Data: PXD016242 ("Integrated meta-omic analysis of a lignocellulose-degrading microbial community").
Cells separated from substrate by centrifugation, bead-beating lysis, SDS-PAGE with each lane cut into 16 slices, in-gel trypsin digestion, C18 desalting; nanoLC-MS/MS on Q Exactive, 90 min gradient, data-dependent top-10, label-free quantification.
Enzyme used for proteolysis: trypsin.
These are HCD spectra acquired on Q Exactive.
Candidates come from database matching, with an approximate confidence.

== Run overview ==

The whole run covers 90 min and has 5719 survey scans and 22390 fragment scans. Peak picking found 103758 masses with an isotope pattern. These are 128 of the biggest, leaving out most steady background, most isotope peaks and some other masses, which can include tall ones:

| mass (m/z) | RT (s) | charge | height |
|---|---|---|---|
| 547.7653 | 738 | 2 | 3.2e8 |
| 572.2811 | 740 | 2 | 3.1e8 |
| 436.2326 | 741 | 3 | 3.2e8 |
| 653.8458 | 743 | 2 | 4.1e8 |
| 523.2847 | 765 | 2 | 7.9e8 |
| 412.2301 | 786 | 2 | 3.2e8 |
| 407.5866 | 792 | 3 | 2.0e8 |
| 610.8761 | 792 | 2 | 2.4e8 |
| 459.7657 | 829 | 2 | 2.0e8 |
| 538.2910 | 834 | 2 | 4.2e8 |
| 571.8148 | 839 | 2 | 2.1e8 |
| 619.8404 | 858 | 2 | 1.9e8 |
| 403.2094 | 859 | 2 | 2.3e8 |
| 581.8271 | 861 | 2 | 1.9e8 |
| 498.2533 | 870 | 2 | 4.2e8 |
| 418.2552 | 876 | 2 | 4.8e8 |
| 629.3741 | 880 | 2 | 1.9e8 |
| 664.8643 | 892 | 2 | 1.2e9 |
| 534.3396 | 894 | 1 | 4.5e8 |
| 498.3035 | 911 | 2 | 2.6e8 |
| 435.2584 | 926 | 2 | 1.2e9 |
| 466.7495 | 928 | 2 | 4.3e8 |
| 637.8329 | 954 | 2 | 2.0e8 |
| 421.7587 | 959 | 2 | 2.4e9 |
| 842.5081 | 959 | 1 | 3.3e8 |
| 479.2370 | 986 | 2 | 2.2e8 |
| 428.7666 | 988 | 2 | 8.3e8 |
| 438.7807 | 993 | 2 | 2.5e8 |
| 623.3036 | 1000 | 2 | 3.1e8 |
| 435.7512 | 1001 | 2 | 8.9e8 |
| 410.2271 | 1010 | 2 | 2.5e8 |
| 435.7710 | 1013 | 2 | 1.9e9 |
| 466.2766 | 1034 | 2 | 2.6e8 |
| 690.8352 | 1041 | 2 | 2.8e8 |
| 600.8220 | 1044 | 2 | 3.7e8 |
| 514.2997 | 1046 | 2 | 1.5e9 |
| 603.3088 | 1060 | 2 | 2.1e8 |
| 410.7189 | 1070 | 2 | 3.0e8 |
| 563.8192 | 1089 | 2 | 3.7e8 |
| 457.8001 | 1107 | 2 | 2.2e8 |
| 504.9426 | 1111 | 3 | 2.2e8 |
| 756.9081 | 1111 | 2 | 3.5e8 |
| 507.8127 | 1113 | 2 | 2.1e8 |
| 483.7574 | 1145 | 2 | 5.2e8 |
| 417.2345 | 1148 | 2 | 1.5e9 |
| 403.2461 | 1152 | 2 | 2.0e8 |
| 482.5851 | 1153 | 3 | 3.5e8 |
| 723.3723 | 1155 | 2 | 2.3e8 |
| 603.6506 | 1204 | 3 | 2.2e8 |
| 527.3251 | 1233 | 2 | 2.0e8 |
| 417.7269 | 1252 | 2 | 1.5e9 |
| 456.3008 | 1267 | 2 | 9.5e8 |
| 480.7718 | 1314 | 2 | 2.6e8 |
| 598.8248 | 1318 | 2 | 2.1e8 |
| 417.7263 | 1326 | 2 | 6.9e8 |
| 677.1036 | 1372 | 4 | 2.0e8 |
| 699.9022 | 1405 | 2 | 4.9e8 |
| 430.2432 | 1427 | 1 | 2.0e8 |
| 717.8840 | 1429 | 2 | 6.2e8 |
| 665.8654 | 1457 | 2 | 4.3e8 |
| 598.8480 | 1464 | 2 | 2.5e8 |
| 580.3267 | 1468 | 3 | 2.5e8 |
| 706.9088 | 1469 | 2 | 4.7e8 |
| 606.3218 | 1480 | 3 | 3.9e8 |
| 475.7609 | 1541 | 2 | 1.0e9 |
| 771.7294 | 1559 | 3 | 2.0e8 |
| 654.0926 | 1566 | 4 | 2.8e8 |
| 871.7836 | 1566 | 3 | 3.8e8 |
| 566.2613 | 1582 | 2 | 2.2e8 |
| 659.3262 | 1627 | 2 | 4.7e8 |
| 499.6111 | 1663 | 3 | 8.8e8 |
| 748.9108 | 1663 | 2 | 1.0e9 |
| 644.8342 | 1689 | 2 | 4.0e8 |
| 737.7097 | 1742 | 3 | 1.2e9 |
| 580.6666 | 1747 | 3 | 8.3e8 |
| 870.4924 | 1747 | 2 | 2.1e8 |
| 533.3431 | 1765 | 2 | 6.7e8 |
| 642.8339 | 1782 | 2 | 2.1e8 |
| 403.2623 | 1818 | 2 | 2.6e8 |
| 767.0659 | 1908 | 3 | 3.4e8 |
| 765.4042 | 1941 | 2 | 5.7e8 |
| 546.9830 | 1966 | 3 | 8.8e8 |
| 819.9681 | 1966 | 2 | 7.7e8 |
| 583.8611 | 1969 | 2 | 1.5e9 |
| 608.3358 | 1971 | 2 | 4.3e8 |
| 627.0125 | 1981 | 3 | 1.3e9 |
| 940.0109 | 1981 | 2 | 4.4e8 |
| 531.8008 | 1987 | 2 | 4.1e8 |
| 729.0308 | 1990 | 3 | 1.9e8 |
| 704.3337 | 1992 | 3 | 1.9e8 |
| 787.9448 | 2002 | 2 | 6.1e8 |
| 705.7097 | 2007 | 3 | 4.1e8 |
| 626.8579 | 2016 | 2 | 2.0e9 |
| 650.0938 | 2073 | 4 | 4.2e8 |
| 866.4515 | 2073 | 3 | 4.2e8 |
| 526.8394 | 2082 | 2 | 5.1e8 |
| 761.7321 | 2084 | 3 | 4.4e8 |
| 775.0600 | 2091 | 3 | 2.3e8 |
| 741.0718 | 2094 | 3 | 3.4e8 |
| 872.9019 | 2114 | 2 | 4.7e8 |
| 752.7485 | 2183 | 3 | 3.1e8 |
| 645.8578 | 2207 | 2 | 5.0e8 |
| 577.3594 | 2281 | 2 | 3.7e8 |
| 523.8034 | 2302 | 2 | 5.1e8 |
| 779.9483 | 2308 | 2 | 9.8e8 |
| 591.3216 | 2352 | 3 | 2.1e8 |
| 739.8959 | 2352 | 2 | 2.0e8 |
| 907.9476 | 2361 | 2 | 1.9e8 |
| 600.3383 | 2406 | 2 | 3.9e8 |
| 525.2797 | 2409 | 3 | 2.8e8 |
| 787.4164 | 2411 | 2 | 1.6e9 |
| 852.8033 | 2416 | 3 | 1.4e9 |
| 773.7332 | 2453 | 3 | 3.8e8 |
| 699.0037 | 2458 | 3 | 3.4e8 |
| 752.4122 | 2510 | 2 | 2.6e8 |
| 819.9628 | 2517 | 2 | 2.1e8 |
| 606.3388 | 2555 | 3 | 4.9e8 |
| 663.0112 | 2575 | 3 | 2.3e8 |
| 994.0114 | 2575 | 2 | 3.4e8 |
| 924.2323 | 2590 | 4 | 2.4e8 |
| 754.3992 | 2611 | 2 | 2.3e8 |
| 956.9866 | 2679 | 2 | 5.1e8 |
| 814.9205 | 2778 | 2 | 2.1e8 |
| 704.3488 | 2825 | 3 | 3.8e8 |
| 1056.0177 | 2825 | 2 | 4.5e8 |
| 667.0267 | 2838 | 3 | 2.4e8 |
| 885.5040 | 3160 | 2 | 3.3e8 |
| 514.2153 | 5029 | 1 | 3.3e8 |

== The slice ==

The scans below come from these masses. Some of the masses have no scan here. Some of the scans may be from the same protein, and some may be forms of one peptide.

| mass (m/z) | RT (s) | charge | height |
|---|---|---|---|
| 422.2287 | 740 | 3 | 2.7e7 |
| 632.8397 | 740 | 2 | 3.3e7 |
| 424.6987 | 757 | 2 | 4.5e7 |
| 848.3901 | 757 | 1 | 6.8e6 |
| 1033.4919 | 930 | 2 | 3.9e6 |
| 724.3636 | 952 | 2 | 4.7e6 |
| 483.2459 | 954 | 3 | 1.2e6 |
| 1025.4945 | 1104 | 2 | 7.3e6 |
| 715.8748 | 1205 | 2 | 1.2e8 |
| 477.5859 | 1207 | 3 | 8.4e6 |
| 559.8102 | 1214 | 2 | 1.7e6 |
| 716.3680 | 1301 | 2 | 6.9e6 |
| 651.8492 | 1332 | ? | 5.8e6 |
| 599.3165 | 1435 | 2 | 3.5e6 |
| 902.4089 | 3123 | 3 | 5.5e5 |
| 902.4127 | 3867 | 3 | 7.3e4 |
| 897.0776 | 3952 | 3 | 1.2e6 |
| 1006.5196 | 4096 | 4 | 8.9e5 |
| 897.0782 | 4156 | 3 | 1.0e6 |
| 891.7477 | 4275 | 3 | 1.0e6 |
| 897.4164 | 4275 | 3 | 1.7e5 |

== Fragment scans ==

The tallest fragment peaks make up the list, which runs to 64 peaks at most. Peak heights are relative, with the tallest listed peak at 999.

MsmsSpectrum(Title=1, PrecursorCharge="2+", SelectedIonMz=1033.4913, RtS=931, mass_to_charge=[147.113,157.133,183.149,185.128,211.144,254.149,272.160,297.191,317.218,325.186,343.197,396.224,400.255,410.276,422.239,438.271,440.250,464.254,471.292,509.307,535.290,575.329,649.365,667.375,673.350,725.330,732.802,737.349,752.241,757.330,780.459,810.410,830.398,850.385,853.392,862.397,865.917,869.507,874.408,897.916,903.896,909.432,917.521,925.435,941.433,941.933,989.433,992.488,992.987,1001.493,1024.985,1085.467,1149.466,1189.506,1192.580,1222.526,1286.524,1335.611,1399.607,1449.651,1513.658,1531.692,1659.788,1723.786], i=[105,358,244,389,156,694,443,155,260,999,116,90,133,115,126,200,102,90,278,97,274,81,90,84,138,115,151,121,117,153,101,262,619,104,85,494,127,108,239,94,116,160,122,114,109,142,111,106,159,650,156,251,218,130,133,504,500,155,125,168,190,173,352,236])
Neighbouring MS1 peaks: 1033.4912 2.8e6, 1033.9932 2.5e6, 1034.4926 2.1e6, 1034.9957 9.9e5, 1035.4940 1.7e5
Possible identities:
* ALSGPINIHC(pam)DHSDAM(ox)GIK [weak]
Protein: Pyruvate synthase subunit PorA (porA, F4LRY4, Tepidanaerobacter acetatoxydans), if the peptide is right
Explained peaks:
  325.186 int PIN
  254.149 b(3)-H2O+
  1001.493 precursor-CH4SO++
  272.160 b(3)+
  185.128 b(2)+
  157.133 a(2)+
  471.292 y(5)-CH4SO+
  535.290 y(5)+
  810.410 y(8)-CH4SO+
  317.218 y(3)+
  874.408 y(8)+
  438.271 int PINI
  1531.692 b(14)+
  909.432 y(17)-CH4SO++
  1024.985 precursor-NH3++
  941.933 y(17)++ M+1
  673.350 y(7)-CH4SO+
  400.255 y(4)-CH4SO+
  1192.580 b(11)+
  865.917 y(16)-CH4SO++
  737.349 y(7)+
  903.896 b(17)++
  925.435 y(9)-CH4SO+
  989.433 y(9)+
  941.433 y(17)++
  147.113 y(1)+
  897.916 y(16)++
  464.254 y(4)+
  575.329 int PINIH

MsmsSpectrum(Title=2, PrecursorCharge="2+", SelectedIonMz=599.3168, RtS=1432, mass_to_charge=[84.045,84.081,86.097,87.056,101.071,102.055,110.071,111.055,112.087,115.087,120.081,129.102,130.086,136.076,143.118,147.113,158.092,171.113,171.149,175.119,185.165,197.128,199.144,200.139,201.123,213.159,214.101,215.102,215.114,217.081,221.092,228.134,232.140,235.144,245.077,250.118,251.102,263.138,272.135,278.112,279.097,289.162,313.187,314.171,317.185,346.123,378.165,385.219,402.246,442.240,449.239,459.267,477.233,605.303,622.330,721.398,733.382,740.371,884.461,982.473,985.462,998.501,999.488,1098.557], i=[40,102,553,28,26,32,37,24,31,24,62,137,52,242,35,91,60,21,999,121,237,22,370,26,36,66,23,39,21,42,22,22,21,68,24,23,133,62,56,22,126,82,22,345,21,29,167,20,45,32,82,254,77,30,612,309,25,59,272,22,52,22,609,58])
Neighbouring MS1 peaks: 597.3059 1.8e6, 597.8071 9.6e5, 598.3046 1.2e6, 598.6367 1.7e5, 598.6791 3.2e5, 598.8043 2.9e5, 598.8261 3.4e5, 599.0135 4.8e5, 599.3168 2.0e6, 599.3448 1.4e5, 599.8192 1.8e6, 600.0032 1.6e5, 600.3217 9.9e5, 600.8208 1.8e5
Possible identities:
* VVN(deam)YVYGLGGR [very strong]
Protein: Pyruvate synthase subunit PorA (porA, F4LRY4, Tepidanaerobacter acetatoxydans)
Explained peaks:
  171.149 a(2)+
  622.330 y(6)+
  999.488 y(9)+
  86.097 immonium L/I
  199.144 b(2)+
  314.171 b(3)+
  721.398 y(7)+
  884.461 y(8)+
  459.267 y(5)+
  136.076 immonium Y
  378.165 int VN(deam)Y
  251.102 int N(deam)Y-CO
  279.097 int N(deam)Y
  175.119 y(1)+
  289.162 y(3)+
  449.239 a(4)+
  477.233 b(4)+
  235.144 int YV-CO
  263.138 int YV
  158.092 y(1)-NH3+
  1098.557 y(10)+
  272.135 y(3)-NH3+
  402.246 y(4)+
  215.102 int VN(deam)
  143.118 int GL-CO
  442.240 y(5)-NH3+
  112.087 immonium R-NH3
  605.303 y(6)-NH3+
  228.134 int GLG
  221.092 int YG
  232.140 y(2)+
  171.113 int GL
  215.114 y(2)-NH3+
  385.219 y(4)-NH3+

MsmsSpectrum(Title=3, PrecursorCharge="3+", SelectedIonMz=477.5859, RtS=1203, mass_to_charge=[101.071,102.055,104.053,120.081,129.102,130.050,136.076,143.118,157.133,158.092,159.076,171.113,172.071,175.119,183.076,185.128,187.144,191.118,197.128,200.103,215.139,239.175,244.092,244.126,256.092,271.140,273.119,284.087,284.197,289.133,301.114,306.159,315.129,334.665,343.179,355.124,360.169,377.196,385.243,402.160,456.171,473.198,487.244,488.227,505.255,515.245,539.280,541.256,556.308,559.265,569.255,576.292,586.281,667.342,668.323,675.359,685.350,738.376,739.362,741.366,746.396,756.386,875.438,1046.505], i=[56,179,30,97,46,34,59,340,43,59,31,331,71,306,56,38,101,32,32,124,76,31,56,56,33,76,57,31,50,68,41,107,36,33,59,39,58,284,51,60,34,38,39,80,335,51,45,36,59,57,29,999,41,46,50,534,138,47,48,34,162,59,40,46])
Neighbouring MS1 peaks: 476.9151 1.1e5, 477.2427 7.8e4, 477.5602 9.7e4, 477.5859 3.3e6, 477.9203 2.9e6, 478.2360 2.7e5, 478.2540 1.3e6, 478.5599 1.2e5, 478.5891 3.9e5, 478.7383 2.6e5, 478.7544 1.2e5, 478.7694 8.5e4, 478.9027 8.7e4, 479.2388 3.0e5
Possible identities:
* VALTGNEAVAQAMR [very strong]
Protein: Pyruvate synthase subunit PorA (porA, F4LRY4, Tepidanaerobacter acetatoxydans)
Explained peaks:
  576.292 y(5)+
  675.359 y(6)+
  143.118 a(2)+
  505.255 y(4)+
  171.113 b(2)+
  175.119 y(1)+
  377.196 y(3)+
  102.055 immonium E
  746.396 y(7)+
  685.350 b(7)+
  200.103 int AQ
  306.159 y(2)+
  187.144 int LT-CO
  488.227 y(4)-NH3+
  271.140 int AQA
  215.139 int LT
  172.071 int GN
  289.133 y(2)-NH3+
  402.160 int TGNE
  158.092 y(1)-NH3+
  556.308 b(6)+
  756.386 b(8)+
  360.169 y(3)-NH3+
  559.265 y(5)-NH3+
  273.119 int TGN
  244.092 int NE
  101.071 immonium Q
  385.243 b(4)+
  515.245 y(10)-NH3++
  668.323 b(7)-NH3+
  284.197 b(3)+
  739.362 b(8)-NH3+
  738.376 b(8)-H2O+
  1046.505 y(10)+
  667.342 b(7)-H2O+
  539.280 b(6)-NH3+
  157.133 int AL-CO
  301.114 int GNE
  875.438 y(8)+
  487.244 y(4)-H2O+
  185.128 int AL
  315.129 int NEA
  197.128 int LT-H2O
  159.076 int TG
  104.053 immonium M

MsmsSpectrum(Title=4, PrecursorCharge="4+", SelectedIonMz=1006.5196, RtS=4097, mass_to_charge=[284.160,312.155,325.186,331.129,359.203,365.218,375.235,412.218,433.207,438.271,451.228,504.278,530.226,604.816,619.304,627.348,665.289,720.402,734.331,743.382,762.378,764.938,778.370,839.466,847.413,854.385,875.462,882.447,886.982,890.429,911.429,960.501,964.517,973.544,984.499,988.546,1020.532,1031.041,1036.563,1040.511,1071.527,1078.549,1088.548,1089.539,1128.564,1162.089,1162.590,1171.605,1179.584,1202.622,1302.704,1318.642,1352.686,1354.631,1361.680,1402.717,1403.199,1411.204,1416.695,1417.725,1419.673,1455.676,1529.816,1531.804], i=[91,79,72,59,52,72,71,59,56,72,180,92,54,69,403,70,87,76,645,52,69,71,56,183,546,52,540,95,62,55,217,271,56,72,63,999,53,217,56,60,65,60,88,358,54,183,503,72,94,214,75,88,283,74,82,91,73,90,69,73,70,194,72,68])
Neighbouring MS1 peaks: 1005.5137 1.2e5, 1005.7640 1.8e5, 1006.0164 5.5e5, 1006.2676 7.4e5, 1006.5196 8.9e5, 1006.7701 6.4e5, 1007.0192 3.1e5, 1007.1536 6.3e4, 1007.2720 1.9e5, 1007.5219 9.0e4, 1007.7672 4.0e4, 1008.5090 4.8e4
Possible identities:
* IAEHPDVQLPVSVNYDGFITSHALDVLEILDDETVR selected as M+3 [moderate]
* IAEHPDVQLPVSVN(deam)YDGFITSHALDVLEILDDETVR selected as M+2 [very weak]
Protein: Pyruvate synthase subunit PorA (porA, F4LRY4, Tepidanaerobacter acetatoxydans)
Explained peaks (top candidate):
  734.331 y(6)+
  847.413 y(7)+
  619.304 y(5)+
  1089.539 y(9)+
  960.501 y(8)+
  1202.622 y(10)+
  451.228 b(4)+
  1179.584 y(21)++
  504.278 y(4)+
  284.160 int PVS
  1411.204 y(25)++
  312.155 int PDV
  438.271 int VQLP
  1529.816 y(13)+
  375.235 y(3)+
  762.378 b(7)+
  1071.527 y(9)-H2O+
  433.207 int DGFI
  890.429 b(8)+

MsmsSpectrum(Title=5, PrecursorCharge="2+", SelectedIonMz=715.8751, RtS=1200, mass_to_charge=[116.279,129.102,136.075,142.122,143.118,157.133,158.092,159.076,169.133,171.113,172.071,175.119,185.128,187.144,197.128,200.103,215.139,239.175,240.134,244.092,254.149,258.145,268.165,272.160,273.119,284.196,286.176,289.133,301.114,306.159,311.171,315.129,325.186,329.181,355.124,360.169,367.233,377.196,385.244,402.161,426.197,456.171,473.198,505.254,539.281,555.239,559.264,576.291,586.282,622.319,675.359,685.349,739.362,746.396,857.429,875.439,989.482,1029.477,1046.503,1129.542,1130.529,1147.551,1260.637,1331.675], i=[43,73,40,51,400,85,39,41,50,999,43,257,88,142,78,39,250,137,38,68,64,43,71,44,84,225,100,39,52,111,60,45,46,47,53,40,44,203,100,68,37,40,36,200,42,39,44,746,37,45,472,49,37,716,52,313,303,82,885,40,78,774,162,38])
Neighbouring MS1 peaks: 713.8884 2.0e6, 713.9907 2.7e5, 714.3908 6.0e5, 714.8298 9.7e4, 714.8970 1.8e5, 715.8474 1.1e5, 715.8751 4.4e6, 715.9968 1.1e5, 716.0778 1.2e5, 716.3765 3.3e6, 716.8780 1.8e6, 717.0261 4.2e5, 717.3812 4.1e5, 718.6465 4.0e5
The same neutral mass as scan 3, in a different charge state and at about the same time. Shared peaks include scan 3's y(2)+, y(3)+, y(4)+, y(5)+, y(6)+, y(7)+, y(8)+ and y(10)+.
Possible identities:
* VALTGNEAVAQAMR [very strong]
Protein: Pyruvate synthase subunit PorA (porA, F4LRY4, Tepidanaerobacter acetatoxydans)
Explained peaks:
  171.113 b(2)+
  1046.503 y(10)+
  1147.551 y(11)+
  576.291 y(5)+
  746.396 y(7)+
  675.359 y(6)+
  143.118 a(2)+
  875.439 y(8)+
  989.482 y(9)+
  175.119 y(1)+
  215.139 int LT
  284.196 b(3)+
  377.196 y(3)+
  505.254 y(4)+
  1260.637 y(12)+
  187.144 int LT-CO
  306.159 y(2)+
  385.244 b(4)+
  286.176 int ALT
  185.128 int AL
  157.133 int AL-CO
  273.119 int TGN
  1029.477 y(10)-NH3+
  1130.529 y(11)-NH3+
  197.128 int LT-H2O
  268.165 int ALT-H2O
  244.092 int NE
  402.161 int TGNE
  254.149 int LTG-H2O
  857.429 y(8)-H2O+
  301.114 int GNE
  685.349 b(7)+
  315.129 int NEA
  272.160 int LTG
  367.233 b(4)-H2O+
  559.264 y(5)-NH3+
  172.071 int GN
  539.281 b(6)-NH3+
  159.076 int TG
  360.169 y(3)-NH3+
  1129.542 y(11)-H2O+
  289.133 y(2)-NH3+
  158.092 y(1)-NH3+
  200.103 int AQ
  1331.675 y(13)+
  739.362 b(8)-NH3+

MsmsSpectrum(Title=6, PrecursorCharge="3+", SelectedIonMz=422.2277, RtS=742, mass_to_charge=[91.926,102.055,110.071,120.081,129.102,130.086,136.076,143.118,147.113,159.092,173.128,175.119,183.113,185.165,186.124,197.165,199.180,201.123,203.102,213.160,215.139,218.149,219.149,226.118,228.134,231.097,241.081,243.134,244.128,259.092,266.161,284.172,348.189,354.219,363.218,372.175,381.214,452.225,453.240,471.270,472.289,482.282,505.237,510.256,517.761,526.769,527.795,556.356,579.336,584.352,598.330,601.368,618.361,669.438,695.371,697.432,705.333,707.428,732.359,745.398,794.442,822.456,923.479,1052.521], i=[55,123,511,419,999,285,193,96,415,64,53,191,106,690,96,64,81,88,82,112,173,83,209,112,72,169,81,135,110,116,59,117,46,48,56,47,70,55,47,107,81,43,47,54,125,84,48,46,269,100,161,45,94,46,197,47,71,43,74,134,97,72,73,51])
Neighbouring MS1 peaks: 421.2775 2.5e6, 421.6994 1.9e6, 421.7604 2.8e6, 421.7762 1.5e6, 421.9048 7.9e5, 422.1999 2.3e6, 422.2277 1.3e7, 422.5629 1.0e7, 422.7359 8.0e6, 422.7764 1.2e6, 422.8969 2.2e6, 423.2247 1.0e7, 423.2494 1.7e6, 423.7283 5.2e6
Possible identities:
* VIEEVGKEYAK [strong]
Protein: Pyruvate synthase subunit PorA (porA, F4LRY4, Tepidanaerobacter acetatoxydans)
Explained peaks:
  129.102 y(1)-H2O+
  185.165 a(2)+
  147.113 y(1)+
  130.086 y(1)-NH3+
  695.371 y(6)+
  136.076 immonium Y
  517.761 y(9)-H2O++
  102.055 immonium E
  213.160 b(2)+
  794.442 y(7)+
  201.123 y(2)-NH3+
  526.769 y(9)++
  218.149 y(2)+
  923.479 y(8)+
  381.214 y(3)+
  510.256 y(4)+
  1052.521 y(9)+
  372.175 int IEE
  348.189 y(6)++

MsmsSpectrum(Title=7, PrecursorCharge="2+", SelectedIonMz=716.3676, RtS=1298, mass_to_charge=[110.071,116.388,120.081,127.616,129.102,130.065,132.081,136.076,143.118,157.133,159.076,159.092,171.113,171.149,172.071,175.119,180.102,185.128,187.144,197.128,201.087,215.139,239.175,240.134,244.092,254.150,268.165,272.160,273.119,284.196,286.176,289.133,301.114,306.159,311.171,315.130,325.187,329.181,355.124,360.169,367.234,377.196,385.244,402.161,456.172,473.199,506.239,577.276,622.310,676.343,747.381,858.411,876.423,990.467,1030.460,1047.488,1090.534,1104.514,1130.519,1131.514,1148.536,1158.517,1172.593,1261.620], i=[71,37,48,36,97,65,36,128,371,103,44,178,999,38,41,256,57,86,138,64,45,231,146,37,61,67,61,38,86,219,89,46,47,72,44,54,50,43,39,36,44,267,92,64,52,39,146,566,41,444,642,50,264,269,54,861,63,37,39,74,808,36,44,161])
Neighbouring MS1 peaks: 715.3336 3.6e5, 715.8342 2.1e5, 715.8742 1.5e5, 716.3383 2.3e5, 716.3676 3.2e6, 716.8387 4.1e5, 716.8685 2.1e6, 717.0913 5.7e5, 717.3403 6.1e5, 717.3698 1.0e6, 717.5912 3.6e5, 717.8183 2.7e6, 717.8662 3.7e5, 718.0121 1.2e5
Relative to scan 3, this peptide measures about 0.98 Da heavier. Recurring here: that scan's b(2)+, b(3)+, b(4)+, y(1)+, y(2)+ and y(3)+. Shifted by that mass: that scan's y(4)+ to 506.239, y(5)+ to 577.276, y(6)+ to 676.343, y(7)+ to 747.381, y(8)+ to 876.423.
Possible identities:
* VALTGNEAVAQ(deam)AMR [very strong]
Protein: Pyruvate synthase subunit PorA (porA, F4LRY4, Tepidanaerobacter acetatoxydans)
Explained peaks:
  171.113 b(2)+
  1047.488 y(10)+
  1148.536 y(11)+
  747.381 y(7)+
  577.276 y(5)+
  676.343 y(6)+
  143.118 a(2)+
  990.467 y(9)+
  377.196 y(3)+
  876.423 y(8)+
  175.119 y(1)+
  215.139 int LT
  284.196 b(3)+
  1261.620 y(12)+
  506.239 y(4)+
  187.144 int LT-CO
  157.133 int AL-CO
  385.244 b(4)+
  286.176 int ALT
  273.119 int TGN
  185.128 int AL
  1131.514 y(11)-NH3+
  306.159 y(2)+
  254.150 int LTG-H2O
  197.128 int LT-H2O
  402.161 int TGNE
  244.092 int NE
  268.165 int ALT-H2O
  1030.460 y(10)-NH3+
  315.130 int NEA
  858.411 y(8)-H2O+
  301.114 int GNE
  289.133 y(2)-NH3+
  201.087 int EA
  367.234 b(4)-H2O+
  159.076 int TG
  172.071 int GN
  622.310 y(12)-H2O++
  1130.519 y(11)-H2O+
  272.160 int LTG
  360.169 y(3)-NH3+

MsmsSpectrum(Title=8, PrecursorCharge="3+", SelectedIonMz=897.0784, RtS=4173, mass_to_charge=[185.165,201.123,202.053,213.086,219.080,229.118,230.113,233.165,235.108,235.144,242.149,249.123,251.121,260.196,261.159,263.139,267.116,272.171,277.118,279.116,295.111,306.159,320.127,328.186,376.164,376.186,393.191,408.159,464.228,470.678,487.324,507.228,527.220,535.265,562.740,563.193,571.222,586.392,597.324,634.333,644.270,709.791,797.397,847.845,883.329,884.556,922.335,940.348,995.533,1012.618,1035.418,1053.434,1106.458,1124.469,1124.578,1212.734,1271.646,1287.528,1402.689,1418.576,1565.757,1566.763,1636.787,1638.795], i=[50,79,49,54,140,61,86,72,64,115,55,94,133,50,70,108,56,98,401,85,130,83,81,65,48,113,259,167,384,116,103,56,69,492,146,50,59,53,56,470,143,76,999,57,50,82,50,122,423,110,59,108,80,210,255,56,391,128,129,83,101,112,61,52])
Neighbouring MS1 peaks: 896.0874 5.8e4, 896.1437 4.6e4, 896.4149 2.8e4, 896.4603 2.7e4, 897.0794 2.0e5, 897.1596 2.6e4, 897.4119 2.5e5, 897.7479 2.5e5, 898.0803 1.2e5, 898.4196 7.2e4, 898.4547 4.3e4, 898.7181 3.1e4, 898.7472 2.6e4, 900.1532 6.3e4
Possible identities:
* AM(ox)TC(cam)TSSQGLAYMFEVVYVAASMR [very strong]
Protein: Pyruvate synthase subunit PorA (porA, F4LRY4, Tepidanaerobacter acetatoxydans)
Explained peaks:
  797.397 y(7)+
  535.265 y(5)+
  634.333 y(6)+
  995.533 y(9)+
  277.118 int FE
  1271.646 y(11)+
  464.228 y(4)+
  393.191 y(3)+
  1124.578 y(10)+
  1124.469 b(11)+
  408.159 int MFE
  219.080 b(2)+
  251.121 int MF-CO
  295.111 int YM
  1402.689 y(12)+
  1287.528 b(12)+
  940.348 b(9)+
  235.144 int VY-CO
  376.186 int FEV
  1566.763 y(13)+ M+1
  263.139 int VY
  1053.434 b(10)+
  1565.757 y(13)+
  249.123 int FE-CO
  230.113 int AAS
  279.116 int MF
  306.159 y(2)+
  1418.576 b(13)+
  320.127 b(3)+
  1106.458 b(11)-H2O+
  201.123 int EV-CO
  328.186 int EVV
  235.108 int AY
  229.118 int EV
  1636.787 y(14)+
  571.222 int YMFE
  1035.418 b(10)-H2O+
  267.116 int YM-CO
  507.228 int MFEV
  242.149 int GLA
  563.193 b(5)-H2O+
  922.335 b(9)-H2O+
  883.329 b(8)+
  376.164 y(3)-NH3+

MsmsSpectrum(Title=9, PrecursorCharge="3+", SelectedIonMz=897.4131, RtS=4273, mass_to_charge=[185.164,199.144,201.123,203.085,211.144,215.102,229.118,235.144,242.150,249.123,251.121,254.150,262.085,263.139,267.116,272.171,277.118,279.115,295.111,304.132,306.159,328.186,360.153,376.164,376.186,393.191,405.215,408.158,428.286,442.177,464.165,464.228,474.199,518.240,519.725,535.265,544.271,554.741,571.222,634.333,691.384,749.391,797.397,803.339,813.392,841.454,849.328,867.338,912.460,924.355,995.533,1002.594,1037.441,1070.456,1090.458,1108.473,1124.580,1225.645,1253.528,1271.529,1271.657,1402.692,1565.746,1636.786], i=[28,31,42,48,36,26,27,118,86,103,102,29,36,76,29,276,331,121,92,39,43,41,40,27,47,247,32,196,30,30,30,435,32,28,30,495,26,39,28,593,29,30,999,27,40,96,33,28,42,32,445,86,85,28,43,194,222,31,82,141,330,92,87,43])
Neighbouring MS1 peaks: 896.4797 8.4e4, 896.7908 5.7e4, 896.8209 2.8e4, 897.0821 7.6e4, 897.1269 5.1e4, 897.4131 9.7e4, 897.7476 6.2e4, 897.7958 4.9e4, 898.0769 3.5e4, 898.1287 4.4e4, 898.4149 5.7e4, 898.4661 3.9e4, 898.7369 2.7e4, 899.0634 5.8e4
Possible identities:
* AMTC(cam)TSSQGLAYM(ox)FEVVYVAASMR selected as M+1 [very strong]
Protein: Pyruvate synthase subunit PorA (porA, F4LRY4, Tepidanaerobacter acetatoxydans)
Explained peaks:
  797.397 y(7)+
  634.333 y(6)+
  535.265 y(5)+
  995.533 y(9)+
  464.228 y(4)+
  277.118 int FE
  393.191 y(3)+
  1124.580 y(10)+
  1108.473 b(11)+
  1271.529 b(12)+
  235.144 int VY-CO
  249.123 int FE-CO
  295.111 int M(ox)F
  242.150 int GLA
  1037.441 b(10)+
  1253.528 b(12)-H2O+
  263.139 int VY
  203.085 b(2)+
  376.186 int FEV
  1090.458 b(11)-H2O+
  306.159 y(2)+
  201.123 int EV-CO
  328.186 int EVV
  360.153 int SSQG
  304.132 b(3)+
  262.085 int TC(cam)
  849.328 b(8)-H2O+
  405.215 int GLAY
  924.355 b(9)+
  199.144 int VV
  464.165 b(4)+
  267.116 int M(ox)F-CO
  867.338 b(8)+
  518.240 y(5)-NH3+
  229.118 int EV
  376.164 y(3)-NH3+

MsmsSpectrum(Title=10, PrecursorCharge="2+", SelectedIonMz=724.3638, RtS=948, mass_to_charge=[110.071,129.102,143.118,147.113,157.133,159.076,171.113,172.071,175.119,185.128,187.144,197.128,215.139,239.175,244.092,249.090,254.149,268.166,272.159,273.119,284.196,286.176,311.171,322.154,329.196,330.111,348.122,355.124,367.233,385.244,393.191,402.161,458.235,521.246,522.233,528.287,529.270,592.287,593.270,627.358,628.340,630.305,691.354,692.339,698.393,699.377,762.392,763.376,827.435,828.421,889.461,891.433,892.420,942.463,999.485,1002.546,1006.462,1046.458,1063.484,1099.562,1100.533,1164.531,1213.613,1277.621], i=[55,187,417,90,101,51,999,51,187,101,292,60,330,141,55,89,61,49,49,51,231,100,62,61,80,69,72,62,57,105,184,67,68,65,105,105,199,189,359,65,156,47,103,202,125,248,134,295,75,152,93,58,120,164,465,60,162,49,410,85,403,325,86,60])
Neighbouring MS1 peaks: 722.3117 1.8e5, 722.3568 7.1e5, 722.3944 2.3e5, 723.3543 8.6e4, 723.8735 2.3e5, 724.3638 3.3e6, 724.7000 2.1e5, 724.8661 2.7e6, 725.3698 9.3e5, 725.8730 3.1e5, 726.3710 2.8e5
Relative to scan 7, this peptide measures about 15.99 Da heavier. Shared peaks include that scan's b(2)+, b(3)+, b(4)+ and y(1)+. Moved by the same mass: that scan's y(2)+ to 322.154, y(3)+ to 393.191, y(4)+ to 522.233, y(5)+ to 593.270, y(6)+ to 692.339.
Possible identities:
* VALTGNEAVAQ(deam)AM(ox)R [strong]
* VALTGN(deam)EAVAQAM(ox)R [very weak]
Protein: Pyruvate synthase subunit PorA (porA, F4LRY4, Tepidanaerobacter acetatoxydans)
Explained peaks (top candidate):
  171.113 b(2)+
  999.485 y(10)-CH4SO+
  143.118 a(2)+
  1063.484 y(10)+
  1100.533 y(11)-CH4SO+
  593.270 y(5)+
  215.139 int LT
  1164.531 y(11)+
  763.376 y(7)+
  187.144 int LT-CO
  699.377 y(7)-CH4SO+
  284.196 b(3)+
  692.339 y(6)+
  529.270 y(5)-CH4SO+
  175.119 y(1)+
  393.191 y(3)+
  942.463 y(9)-CH4SO+
  1006.462 y(9)+
  628.340 y(6)-CH4SO+
  828.421 y(8)-CH4SO+
  892.420 y(8)+
  522.233 y(4)+
  385.244 b(4)+
  185.128 int AL
  157.133 int AL-CO
  286.176 int ALT
  1213.613 y(12)-CH4SO+
  348.122 int Q(deam)AM(ox)
  458.235 y(4)-CH4SO+
  402.161 int TGNE
  322.154 y(2)+
  254.149 int LTG-H2O
  197.128 int LT-H2O
  1277.621 y(12)+
  367.233 b(4)-H2O+
  244.092 int NE
  273.119 int TGN
  172.071 int GN
  159.076 int TG
  272.159 int LTG
  1046.458 y(10)-NH3+
  268.166 int ALT-H2O
  630.305 y(12)-H2O++

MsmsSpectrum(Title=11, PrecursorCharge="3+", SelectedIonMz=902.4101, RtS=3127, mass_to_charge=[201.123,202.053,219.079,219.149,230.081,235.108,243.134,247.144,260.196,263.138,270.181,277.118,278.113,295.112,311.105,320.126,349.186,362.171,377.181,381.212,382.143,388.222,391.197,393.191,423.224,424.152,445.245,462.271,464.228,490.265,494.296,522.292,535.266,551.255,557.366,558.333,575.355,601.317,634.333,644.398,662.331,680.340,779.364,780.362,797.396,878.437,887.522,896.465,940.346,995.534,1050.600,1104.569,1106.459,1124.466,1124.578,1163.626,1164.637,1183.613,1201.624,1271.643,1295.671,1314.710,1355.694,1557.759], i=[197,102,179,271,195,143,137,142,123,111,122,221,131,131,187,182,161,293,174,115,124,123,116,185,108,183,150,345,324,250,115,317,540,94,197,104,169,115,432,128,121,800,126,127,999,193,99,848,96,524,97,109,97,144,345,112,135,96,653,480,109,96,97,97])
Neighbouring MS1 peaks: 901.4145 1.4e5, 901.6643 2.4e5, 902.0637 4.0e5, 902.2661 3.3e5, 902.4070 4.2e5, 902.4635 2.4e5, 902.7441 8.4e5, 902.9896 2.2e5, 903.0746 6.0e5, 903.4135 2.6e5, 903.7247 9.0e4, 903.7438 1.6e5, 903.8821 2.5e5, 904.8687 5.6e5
Against scan 8, the neutral mass is about 16.00 Da heavier. Recurring here: that scan's y(3)+, y(4)+, y(5)+, y(6)+, y(7)+, y(9)+, y(10)+ and y(11)+.
Possible identities:
* AM(ox)TC(cam)TSSQGLAYM(ox)FEVVYVAASMR [very strong]
Protein: Pyruvate synthase subunit PorA (porA, F4LRY4, Tepidanaerobacter acetatoxydans)
Explained peaks:
  797.396 y(7)+
  896.465 y(8)+
  535.266 y(5)+
  995.534 y(9)+
  1271.643 y(11)+
  634.333 y(6)+
  1124.578 y(10)+
  464.228 y(4)+
  393.191 y(3)+
  424.152 int M(ox)FE
  320.126 b(3)+
  219.079 b(2)+
  1124.466 b(11)+
  382.143 int AYM(ox)
  1106.459 b(11)-H2O+
  940.346 b(9)+

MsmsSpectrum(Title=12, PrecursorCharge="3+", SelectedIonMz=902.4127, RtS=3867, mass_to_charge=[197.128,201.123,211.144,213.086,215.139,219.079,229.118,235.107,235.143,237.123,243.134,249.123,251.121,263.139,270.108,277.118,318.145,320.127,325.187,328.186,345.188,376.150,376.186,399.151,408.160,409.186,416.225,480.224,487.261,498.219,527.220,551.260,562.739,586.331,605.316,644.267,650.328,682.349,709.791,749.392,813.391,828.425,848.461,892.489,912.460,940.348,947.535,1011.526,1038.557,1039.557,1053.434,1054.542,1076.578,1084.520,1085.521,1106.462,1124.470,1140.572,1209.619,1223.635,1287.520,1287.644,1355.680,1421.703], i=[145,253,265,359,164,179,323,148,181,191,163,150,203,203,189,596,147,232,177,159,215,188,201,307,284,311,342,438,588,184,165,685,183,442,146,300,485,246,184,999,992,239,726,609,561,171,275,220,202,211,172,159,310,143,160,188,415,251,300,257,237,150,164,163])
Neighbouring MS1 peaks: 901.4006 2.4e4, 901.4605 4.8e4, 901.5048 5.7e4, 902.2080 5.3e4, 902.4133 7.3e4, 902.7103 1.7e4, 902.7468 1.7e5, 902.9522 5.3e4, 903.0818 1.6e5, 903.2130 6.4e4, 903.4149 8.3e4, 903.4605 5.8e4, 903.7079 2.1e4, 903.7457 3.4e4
Same precursor as scan 11, but 12 min later. A modification may sit on another residue here, which would move the fragments between the two sites. The peaks in common include scan 11's b(2)+, b(3)+, b(9)+ and b(11)+.
Possible identities:
* AM(ox)TC(cam)TSSQGLAYMFEVVYVAASM(ox)R [very strong]
Protein: Pyruvate synthase subunit PorA (porA, F4LRY4, Tepidanaerobacter acetatoxydans)
Explained peaks:
  749.392 y(7)-CH4SO+
  813.391 y(7)+
  848.461 y(8)-CH4SO+
  551.260 y(5)+
  487.261 y(5)-CH4SO+
  912.460 y(8)+
  650.328 y(6)+
  586.331 y(6)-CH4SO+
  480.224 y(4)+
  1124.470 b(11)+
  416.225 y(4)-CH4SO+
  409.186 y(3)+
  1076.578 y(10)-CH4SO+
  408.160 int MFE
  947.535 y(9)-CH4SO+
  1223.635 y(11)-CH4SO+
  1140.572 y(10)+
  320.127 b(3)+
  1011.526 y(9)+
  345.188 y(3)-CH4SO+
  376.186 int FEV
  1106.462 b(11)-H2O+
  219.079 b(2)+
  1053.434 b(10)+
  940.348 b(9)+
  328.186 int EVV
  1287.644 y(11)+

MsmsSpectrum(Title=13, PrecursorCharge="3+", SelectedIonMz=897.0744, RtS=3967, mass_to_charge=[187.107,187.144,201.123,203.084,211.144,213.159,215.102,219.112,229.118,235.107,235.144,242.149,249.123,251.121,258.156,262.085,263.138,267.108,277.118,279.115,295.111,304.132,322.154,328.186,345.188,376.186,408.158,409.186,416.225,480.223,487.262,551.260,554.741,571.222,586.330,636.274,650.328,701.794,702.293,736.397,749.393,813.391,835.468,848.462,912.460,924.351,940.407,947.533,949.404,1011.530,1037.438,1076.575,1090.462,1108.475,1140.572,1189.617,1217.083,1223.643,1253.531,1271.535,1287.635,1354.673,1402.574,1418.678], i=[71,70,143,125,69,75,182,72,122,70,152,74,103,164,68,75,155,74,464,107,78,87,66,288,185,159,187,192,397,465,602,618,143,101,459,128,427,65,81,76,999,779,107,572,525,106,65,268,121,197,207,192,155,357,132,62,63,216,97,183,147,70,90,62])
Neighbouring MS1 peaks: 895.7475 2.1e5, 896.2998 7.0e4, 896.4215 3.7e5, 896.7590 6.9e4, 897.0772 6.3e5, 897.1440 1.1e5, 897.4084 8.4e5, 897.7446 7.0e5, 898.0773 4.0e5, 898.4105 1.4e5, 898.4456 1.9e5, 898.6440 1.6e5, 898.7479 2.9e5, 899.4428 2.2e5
Compared with scan 12, this peptide measures about 16.01 Da lighter. The peaks in common include scan 12's y(4)+, y(5)+, y(6)+, y(7)+, y(8)+, y(9)+, y(10)+ and y(11)+. Moved by the same mass: scan 12's b(9)+ to 924.351, b(10)+ to 1037.438, b(11)+ to 1108.475.
Possible identities:
* AMTC(cam)TSSQGLAYMFEVVYVAASM(ox)R [very strong]
Protein: Pyruvate synthase subunit PorA (porA, F4LRY4, Tepidanaerobacter acetatoxydans)
Explained peaks:
  749.393 y(7)-CH4SO+
  813.391 y(7)+
  551.260 y(5)+
  487.262 y(5)-CH4SO+
  848.462 y(8)-CH4SO+
  912.460 y(8)+
  480.223 y(4)+
  586.330 y(6)-CH4SO+
  650.328 y(6)+
  416.225 y(4)-CH4SO+
  1108.475 b(11)+
  328.186 int EVV
  947.533 y(9)-CH4SO+
  1223.643 y(11)-CH4SO+
  1037.438 b(10)+
  1011.530 y(9)+
  409.186 y(3)+
  1076.575 y(10)-CH4SO+
  408.158 int MFE
  345.188 y(3)-CH4SO+
  1271.535 b(12)+
  376.186 int FEV
  1090.462 b(11)-H2O+
  1287.635 y(11)+
  1140.572 y(10)+
  203.084 b(2)+
  924.351 b(9)+
  571.222 int YMFE
  1253.531 b(12)-H2O+
  1402.574 b(13)+
  304.132 b(3)+
  242.149 int GLA
  1354.673 y(12)-CH4SO+
  258.156 y(2)-CH4SO+
  322.154 y(2)+
  1418.678 y(12)+

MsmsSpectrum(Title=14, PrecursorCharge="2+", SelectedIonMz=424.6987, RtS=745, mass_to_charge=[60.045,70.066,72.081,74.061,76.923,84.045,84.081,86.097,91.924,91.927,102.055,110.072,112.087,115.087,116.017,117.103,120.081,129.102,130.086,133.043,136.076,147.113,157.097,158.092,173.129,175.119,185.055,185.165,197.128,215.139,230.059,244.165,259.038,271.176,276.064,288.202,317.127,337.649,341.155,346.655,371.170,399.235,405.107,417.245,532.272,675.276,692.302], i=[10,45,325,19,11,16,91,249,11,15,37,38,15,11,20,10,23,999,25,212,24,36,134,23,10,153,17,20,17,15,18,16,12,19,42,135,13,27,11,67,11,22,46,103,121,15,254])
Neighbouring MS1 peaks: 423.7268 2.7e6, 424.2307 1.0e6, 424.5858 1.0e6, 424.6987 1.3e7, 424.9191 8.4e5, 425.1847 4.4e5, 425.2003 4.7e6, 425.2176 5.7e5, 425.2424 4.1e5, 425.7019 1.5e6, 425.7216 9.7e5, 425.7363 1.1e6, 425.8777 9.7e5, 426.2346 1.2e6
Possible identities:
* GVC(cam)DELR [very strong]
Protein: Pyruvate synthase subunit PorA (porA, F4LRY4, Tepidanaerobacter acetatoxydans)
Explained peaks:
  129.102 a(2)+
  72.081 immonium V
  692.302 y(5)+
  86.097 immonium L/I
  133.043 immonium C(cam)
  175.119 y(1)+
  288.202 y(2)+
  157.097 b(2)+
  532.272 y(4)+
  417.245 y(3)+
  346.655 y(5)++
  405.107 int C(cam)DE
  276.064 int C(cam)D
  102.055 immonium E
  337.649 y(5)-H2O++
  158.092 y(1)-NH3+
  399.235 y(3)-H2O+
  271.176 y(2)-NH3+
  84.045 immonium E-H2O
  675.276 y(5)-NH3+
  112.087 immonium R-NH3
  317.127 b(3)+

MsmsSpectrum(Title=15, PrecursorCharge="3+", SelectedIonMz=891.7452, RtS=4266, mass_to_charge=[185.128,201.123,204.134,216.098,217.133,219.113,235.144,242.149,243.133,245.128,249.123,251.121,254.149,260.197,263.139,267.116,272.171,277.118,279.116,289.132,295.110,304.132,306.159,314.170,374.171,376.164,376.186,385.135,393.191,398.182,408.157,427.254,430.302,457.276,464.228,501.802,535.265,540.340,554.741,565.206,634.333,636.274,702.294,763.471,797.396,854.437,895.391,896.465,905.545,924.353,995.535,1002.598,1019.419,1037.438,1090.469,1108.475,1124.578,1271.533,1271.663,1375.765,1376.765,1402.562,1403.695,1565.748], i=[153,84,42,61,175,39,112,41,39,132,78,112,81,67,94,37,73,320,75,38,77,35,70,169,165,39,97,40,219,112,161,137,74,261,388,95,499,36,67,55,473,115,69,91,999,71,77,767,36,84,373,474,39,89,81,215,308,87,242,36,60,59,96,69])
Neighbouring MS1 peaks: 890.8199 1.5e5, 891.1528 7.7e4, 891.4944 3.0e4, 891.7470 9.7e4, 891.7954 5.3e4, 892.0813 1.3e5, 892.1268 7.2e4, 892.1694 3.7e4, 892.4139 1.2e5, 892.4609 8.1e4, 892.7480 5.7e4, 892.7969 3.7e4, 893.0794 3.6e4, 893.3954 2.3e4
Compared with scan 13, this peptide measures about 15.99 Da lighter. The peaks in common include that scan's b(3)+, b(9)+, b(10)+, b(11)+ and b(12)+. Moved by the same mass: scan 13's y(2)+ to 306.159, y(3)+ to 393.191, y(4)+ to 464.228, y(5)+ to 535.265, y(6)+ to 634.333.
Possible identities:
* AMTC(cam)TSSQGLAYMFEVVYVAASMR [very strong]
Protein: Pyruvate synthase subunit PorA (porA, F4LRY4, Tepidanaerobacter acetatoxydans)
Explained peaks:
  797.396 y(7)+
  896.465 y(8)+
  535.265 y(5)+
  634.333 y(6)+
  464.228 y(4)+
  995.535 y(9)+
  277.118 int FE
  1124.578 y(10)+
  393.191 y(3)+
  1108.475 b(11)+
  408.157 int MFE
  185.128 int LA
  251.121 int MF-CO
  235.144 int VY-CO
  376.186 int FEV
  263.139 int VY
  1037.438 b(10)+
  1271.533 b(12)+
  924.353 b(9)+
  1090.469 b(11)-H2O+
  249.123 int FE-CO
  295.110 int YM
  279.116 int MF
  306.159 y(2)+
  1565.748 y(13)+
  216.098 int SQ
  565.206 b(5)+
  242.149 int GLA
  376.164 y(3)-NH3+
  1019.419 b(10)-H2O+
  289.132 y(2)-NH3+
  267.116 int YM-CO
  304.132 b(3)+

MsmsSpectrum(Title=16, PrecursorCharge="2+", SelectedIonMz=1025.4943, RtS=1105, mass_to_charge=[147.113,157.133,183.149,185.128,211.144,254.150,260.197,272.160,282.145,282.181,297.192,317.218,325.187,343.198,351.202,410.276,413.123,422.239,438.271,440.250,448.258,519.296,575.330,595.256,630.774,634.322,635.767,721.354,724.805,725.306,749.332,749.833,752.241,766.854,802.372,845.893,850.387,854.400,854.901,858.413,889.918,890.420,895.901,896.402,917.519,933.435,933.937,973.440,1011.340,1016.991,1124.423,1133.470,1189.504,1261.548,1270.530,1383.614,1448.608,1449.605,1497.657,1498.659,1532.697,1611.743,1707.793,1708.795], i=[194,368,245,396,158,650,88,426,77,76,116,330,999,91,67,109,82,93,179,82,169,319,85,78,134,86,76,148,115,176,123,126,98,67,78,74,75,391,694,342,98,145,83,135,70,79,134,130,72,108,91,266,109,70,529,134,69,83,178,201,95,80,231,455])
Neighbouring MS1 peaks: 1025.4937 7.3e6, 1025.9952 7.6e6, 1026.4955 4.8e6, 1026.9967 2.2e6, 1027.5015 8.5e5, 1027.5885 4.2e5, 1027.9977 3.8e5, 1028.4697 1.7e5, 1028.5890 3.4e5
Possible identities:
* ALSGPINIHC(pam)DHSDAMGIK [weak]
Protein: Pyruvate synthase subunit PorA (porA, F4LRY4, Tepidanaerobacter acetatoxydans), if the peptide is right
Explained peaks:
  325.187 int PIN
  254.150 b(3)-H2O+
  272.160 b(3)+
  185.128 b(2)+
  157.133 a(2)+
  858.413 y(8)+
  317.218 y(3)+
  519.296 y(5)+
  147.113 y(1)+
  438.271 int PINI
  448.258 y(4)+
  721.354 y(7)+
  890.420 y(16)++ M+1
  896.402 b(17)++ M+1
  933.937 y(17)++ M+1
  973.440 y(9)+
  1016.991 precursor-NH3++
  889.918 y(16)++
  260.197 y(2)+
  634.322 y(6)+
  575.330 int PINIH
  895.901 b(17)++
  933.435 y(17)++

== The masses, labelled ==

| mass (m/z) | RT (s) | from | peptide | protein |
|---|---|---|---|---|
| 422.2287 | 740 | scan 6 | VIEEVGKEYAK | porA |
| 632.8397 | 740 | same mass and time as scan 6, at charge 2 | VIEEVGKEYAK | porA |
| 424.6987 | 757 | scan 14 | GVC(cam)DELR | porA |
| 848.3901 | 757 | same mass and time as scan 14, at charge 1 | GVC(cam)DELR | porA |
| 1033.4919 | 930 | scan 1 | ALSGPINIHC(pam)DHSDAM(ox)GIK (uncertain) | porA, if the peptide is right |
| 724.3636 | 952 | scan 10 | VALTGNEAVAQ(deam)AM(ox)R (site uncertain) | porA |
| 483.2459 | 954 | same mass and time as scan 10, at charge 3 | VALTGNEAVAQ(deam)AM(ox)R (site uncertain) | porA |
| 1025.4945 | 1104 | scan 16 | ALSGPINIHC(pam)DHSDAMGIK (uncertain) | porA, if the peptide is right |
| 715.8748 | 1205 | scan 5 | VALTGNEAVAQAMR | porA |
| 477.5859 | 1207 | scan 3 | VALTGNEAVAQAMR | porA |
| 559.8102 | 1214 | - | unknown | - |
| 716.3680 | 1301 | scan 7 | VALTGNEAVAQ(deam)AMR | porA |
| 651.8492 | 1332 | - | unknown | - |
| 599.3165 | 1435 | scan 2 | VVN(deam)YVYGLGGR | porA |
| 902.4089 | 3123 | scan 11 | AM(ox)TC(cam)TSSQGLAYM(ox)FEVVYVAASMR | porA |
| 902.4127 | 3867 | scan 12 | AM(ox)TC(cam)TSSQGLAYMFEVVYVAASM(ox)R | porA |
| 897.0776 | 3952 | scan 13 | AMTC(cam)TSSQGLAYMFEVVYVAASM(ox)R | porA |
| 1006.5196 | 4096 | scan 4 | IAEHPDVQLPVSVNYDGFITSHALDVLEILDDETVR selected as M+3 (uncertain) | porA |
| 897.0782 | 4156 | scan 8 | AM(ox)TC(cam)TSSQGLAYMFEVVYVAASMR | porA |
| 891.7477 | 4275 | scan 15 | AMTC(cam)TSSQGLAYMFEVVYVAASMR | porA |
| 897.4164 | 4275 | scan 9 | AMTC(cam)TSSQGLAYM(ox)FEVVYVAASMR selected as M+1 | porA |

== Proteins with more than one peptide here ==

- Scans 2, 3, 4, 5, 6, 7, 8, 9, 10, 11, 12, 13, 14 and 15: 6 peptides of Pyruvate synthase subunit PorA (porA, F4LRY4, Tepidanaerobacter acetatoxydans). These scans cover residues 5-18, 76-99, 153-188, 235-245, 278-284 and 349-359 of its 393 residues. Scans 1 and 16 may belong here too.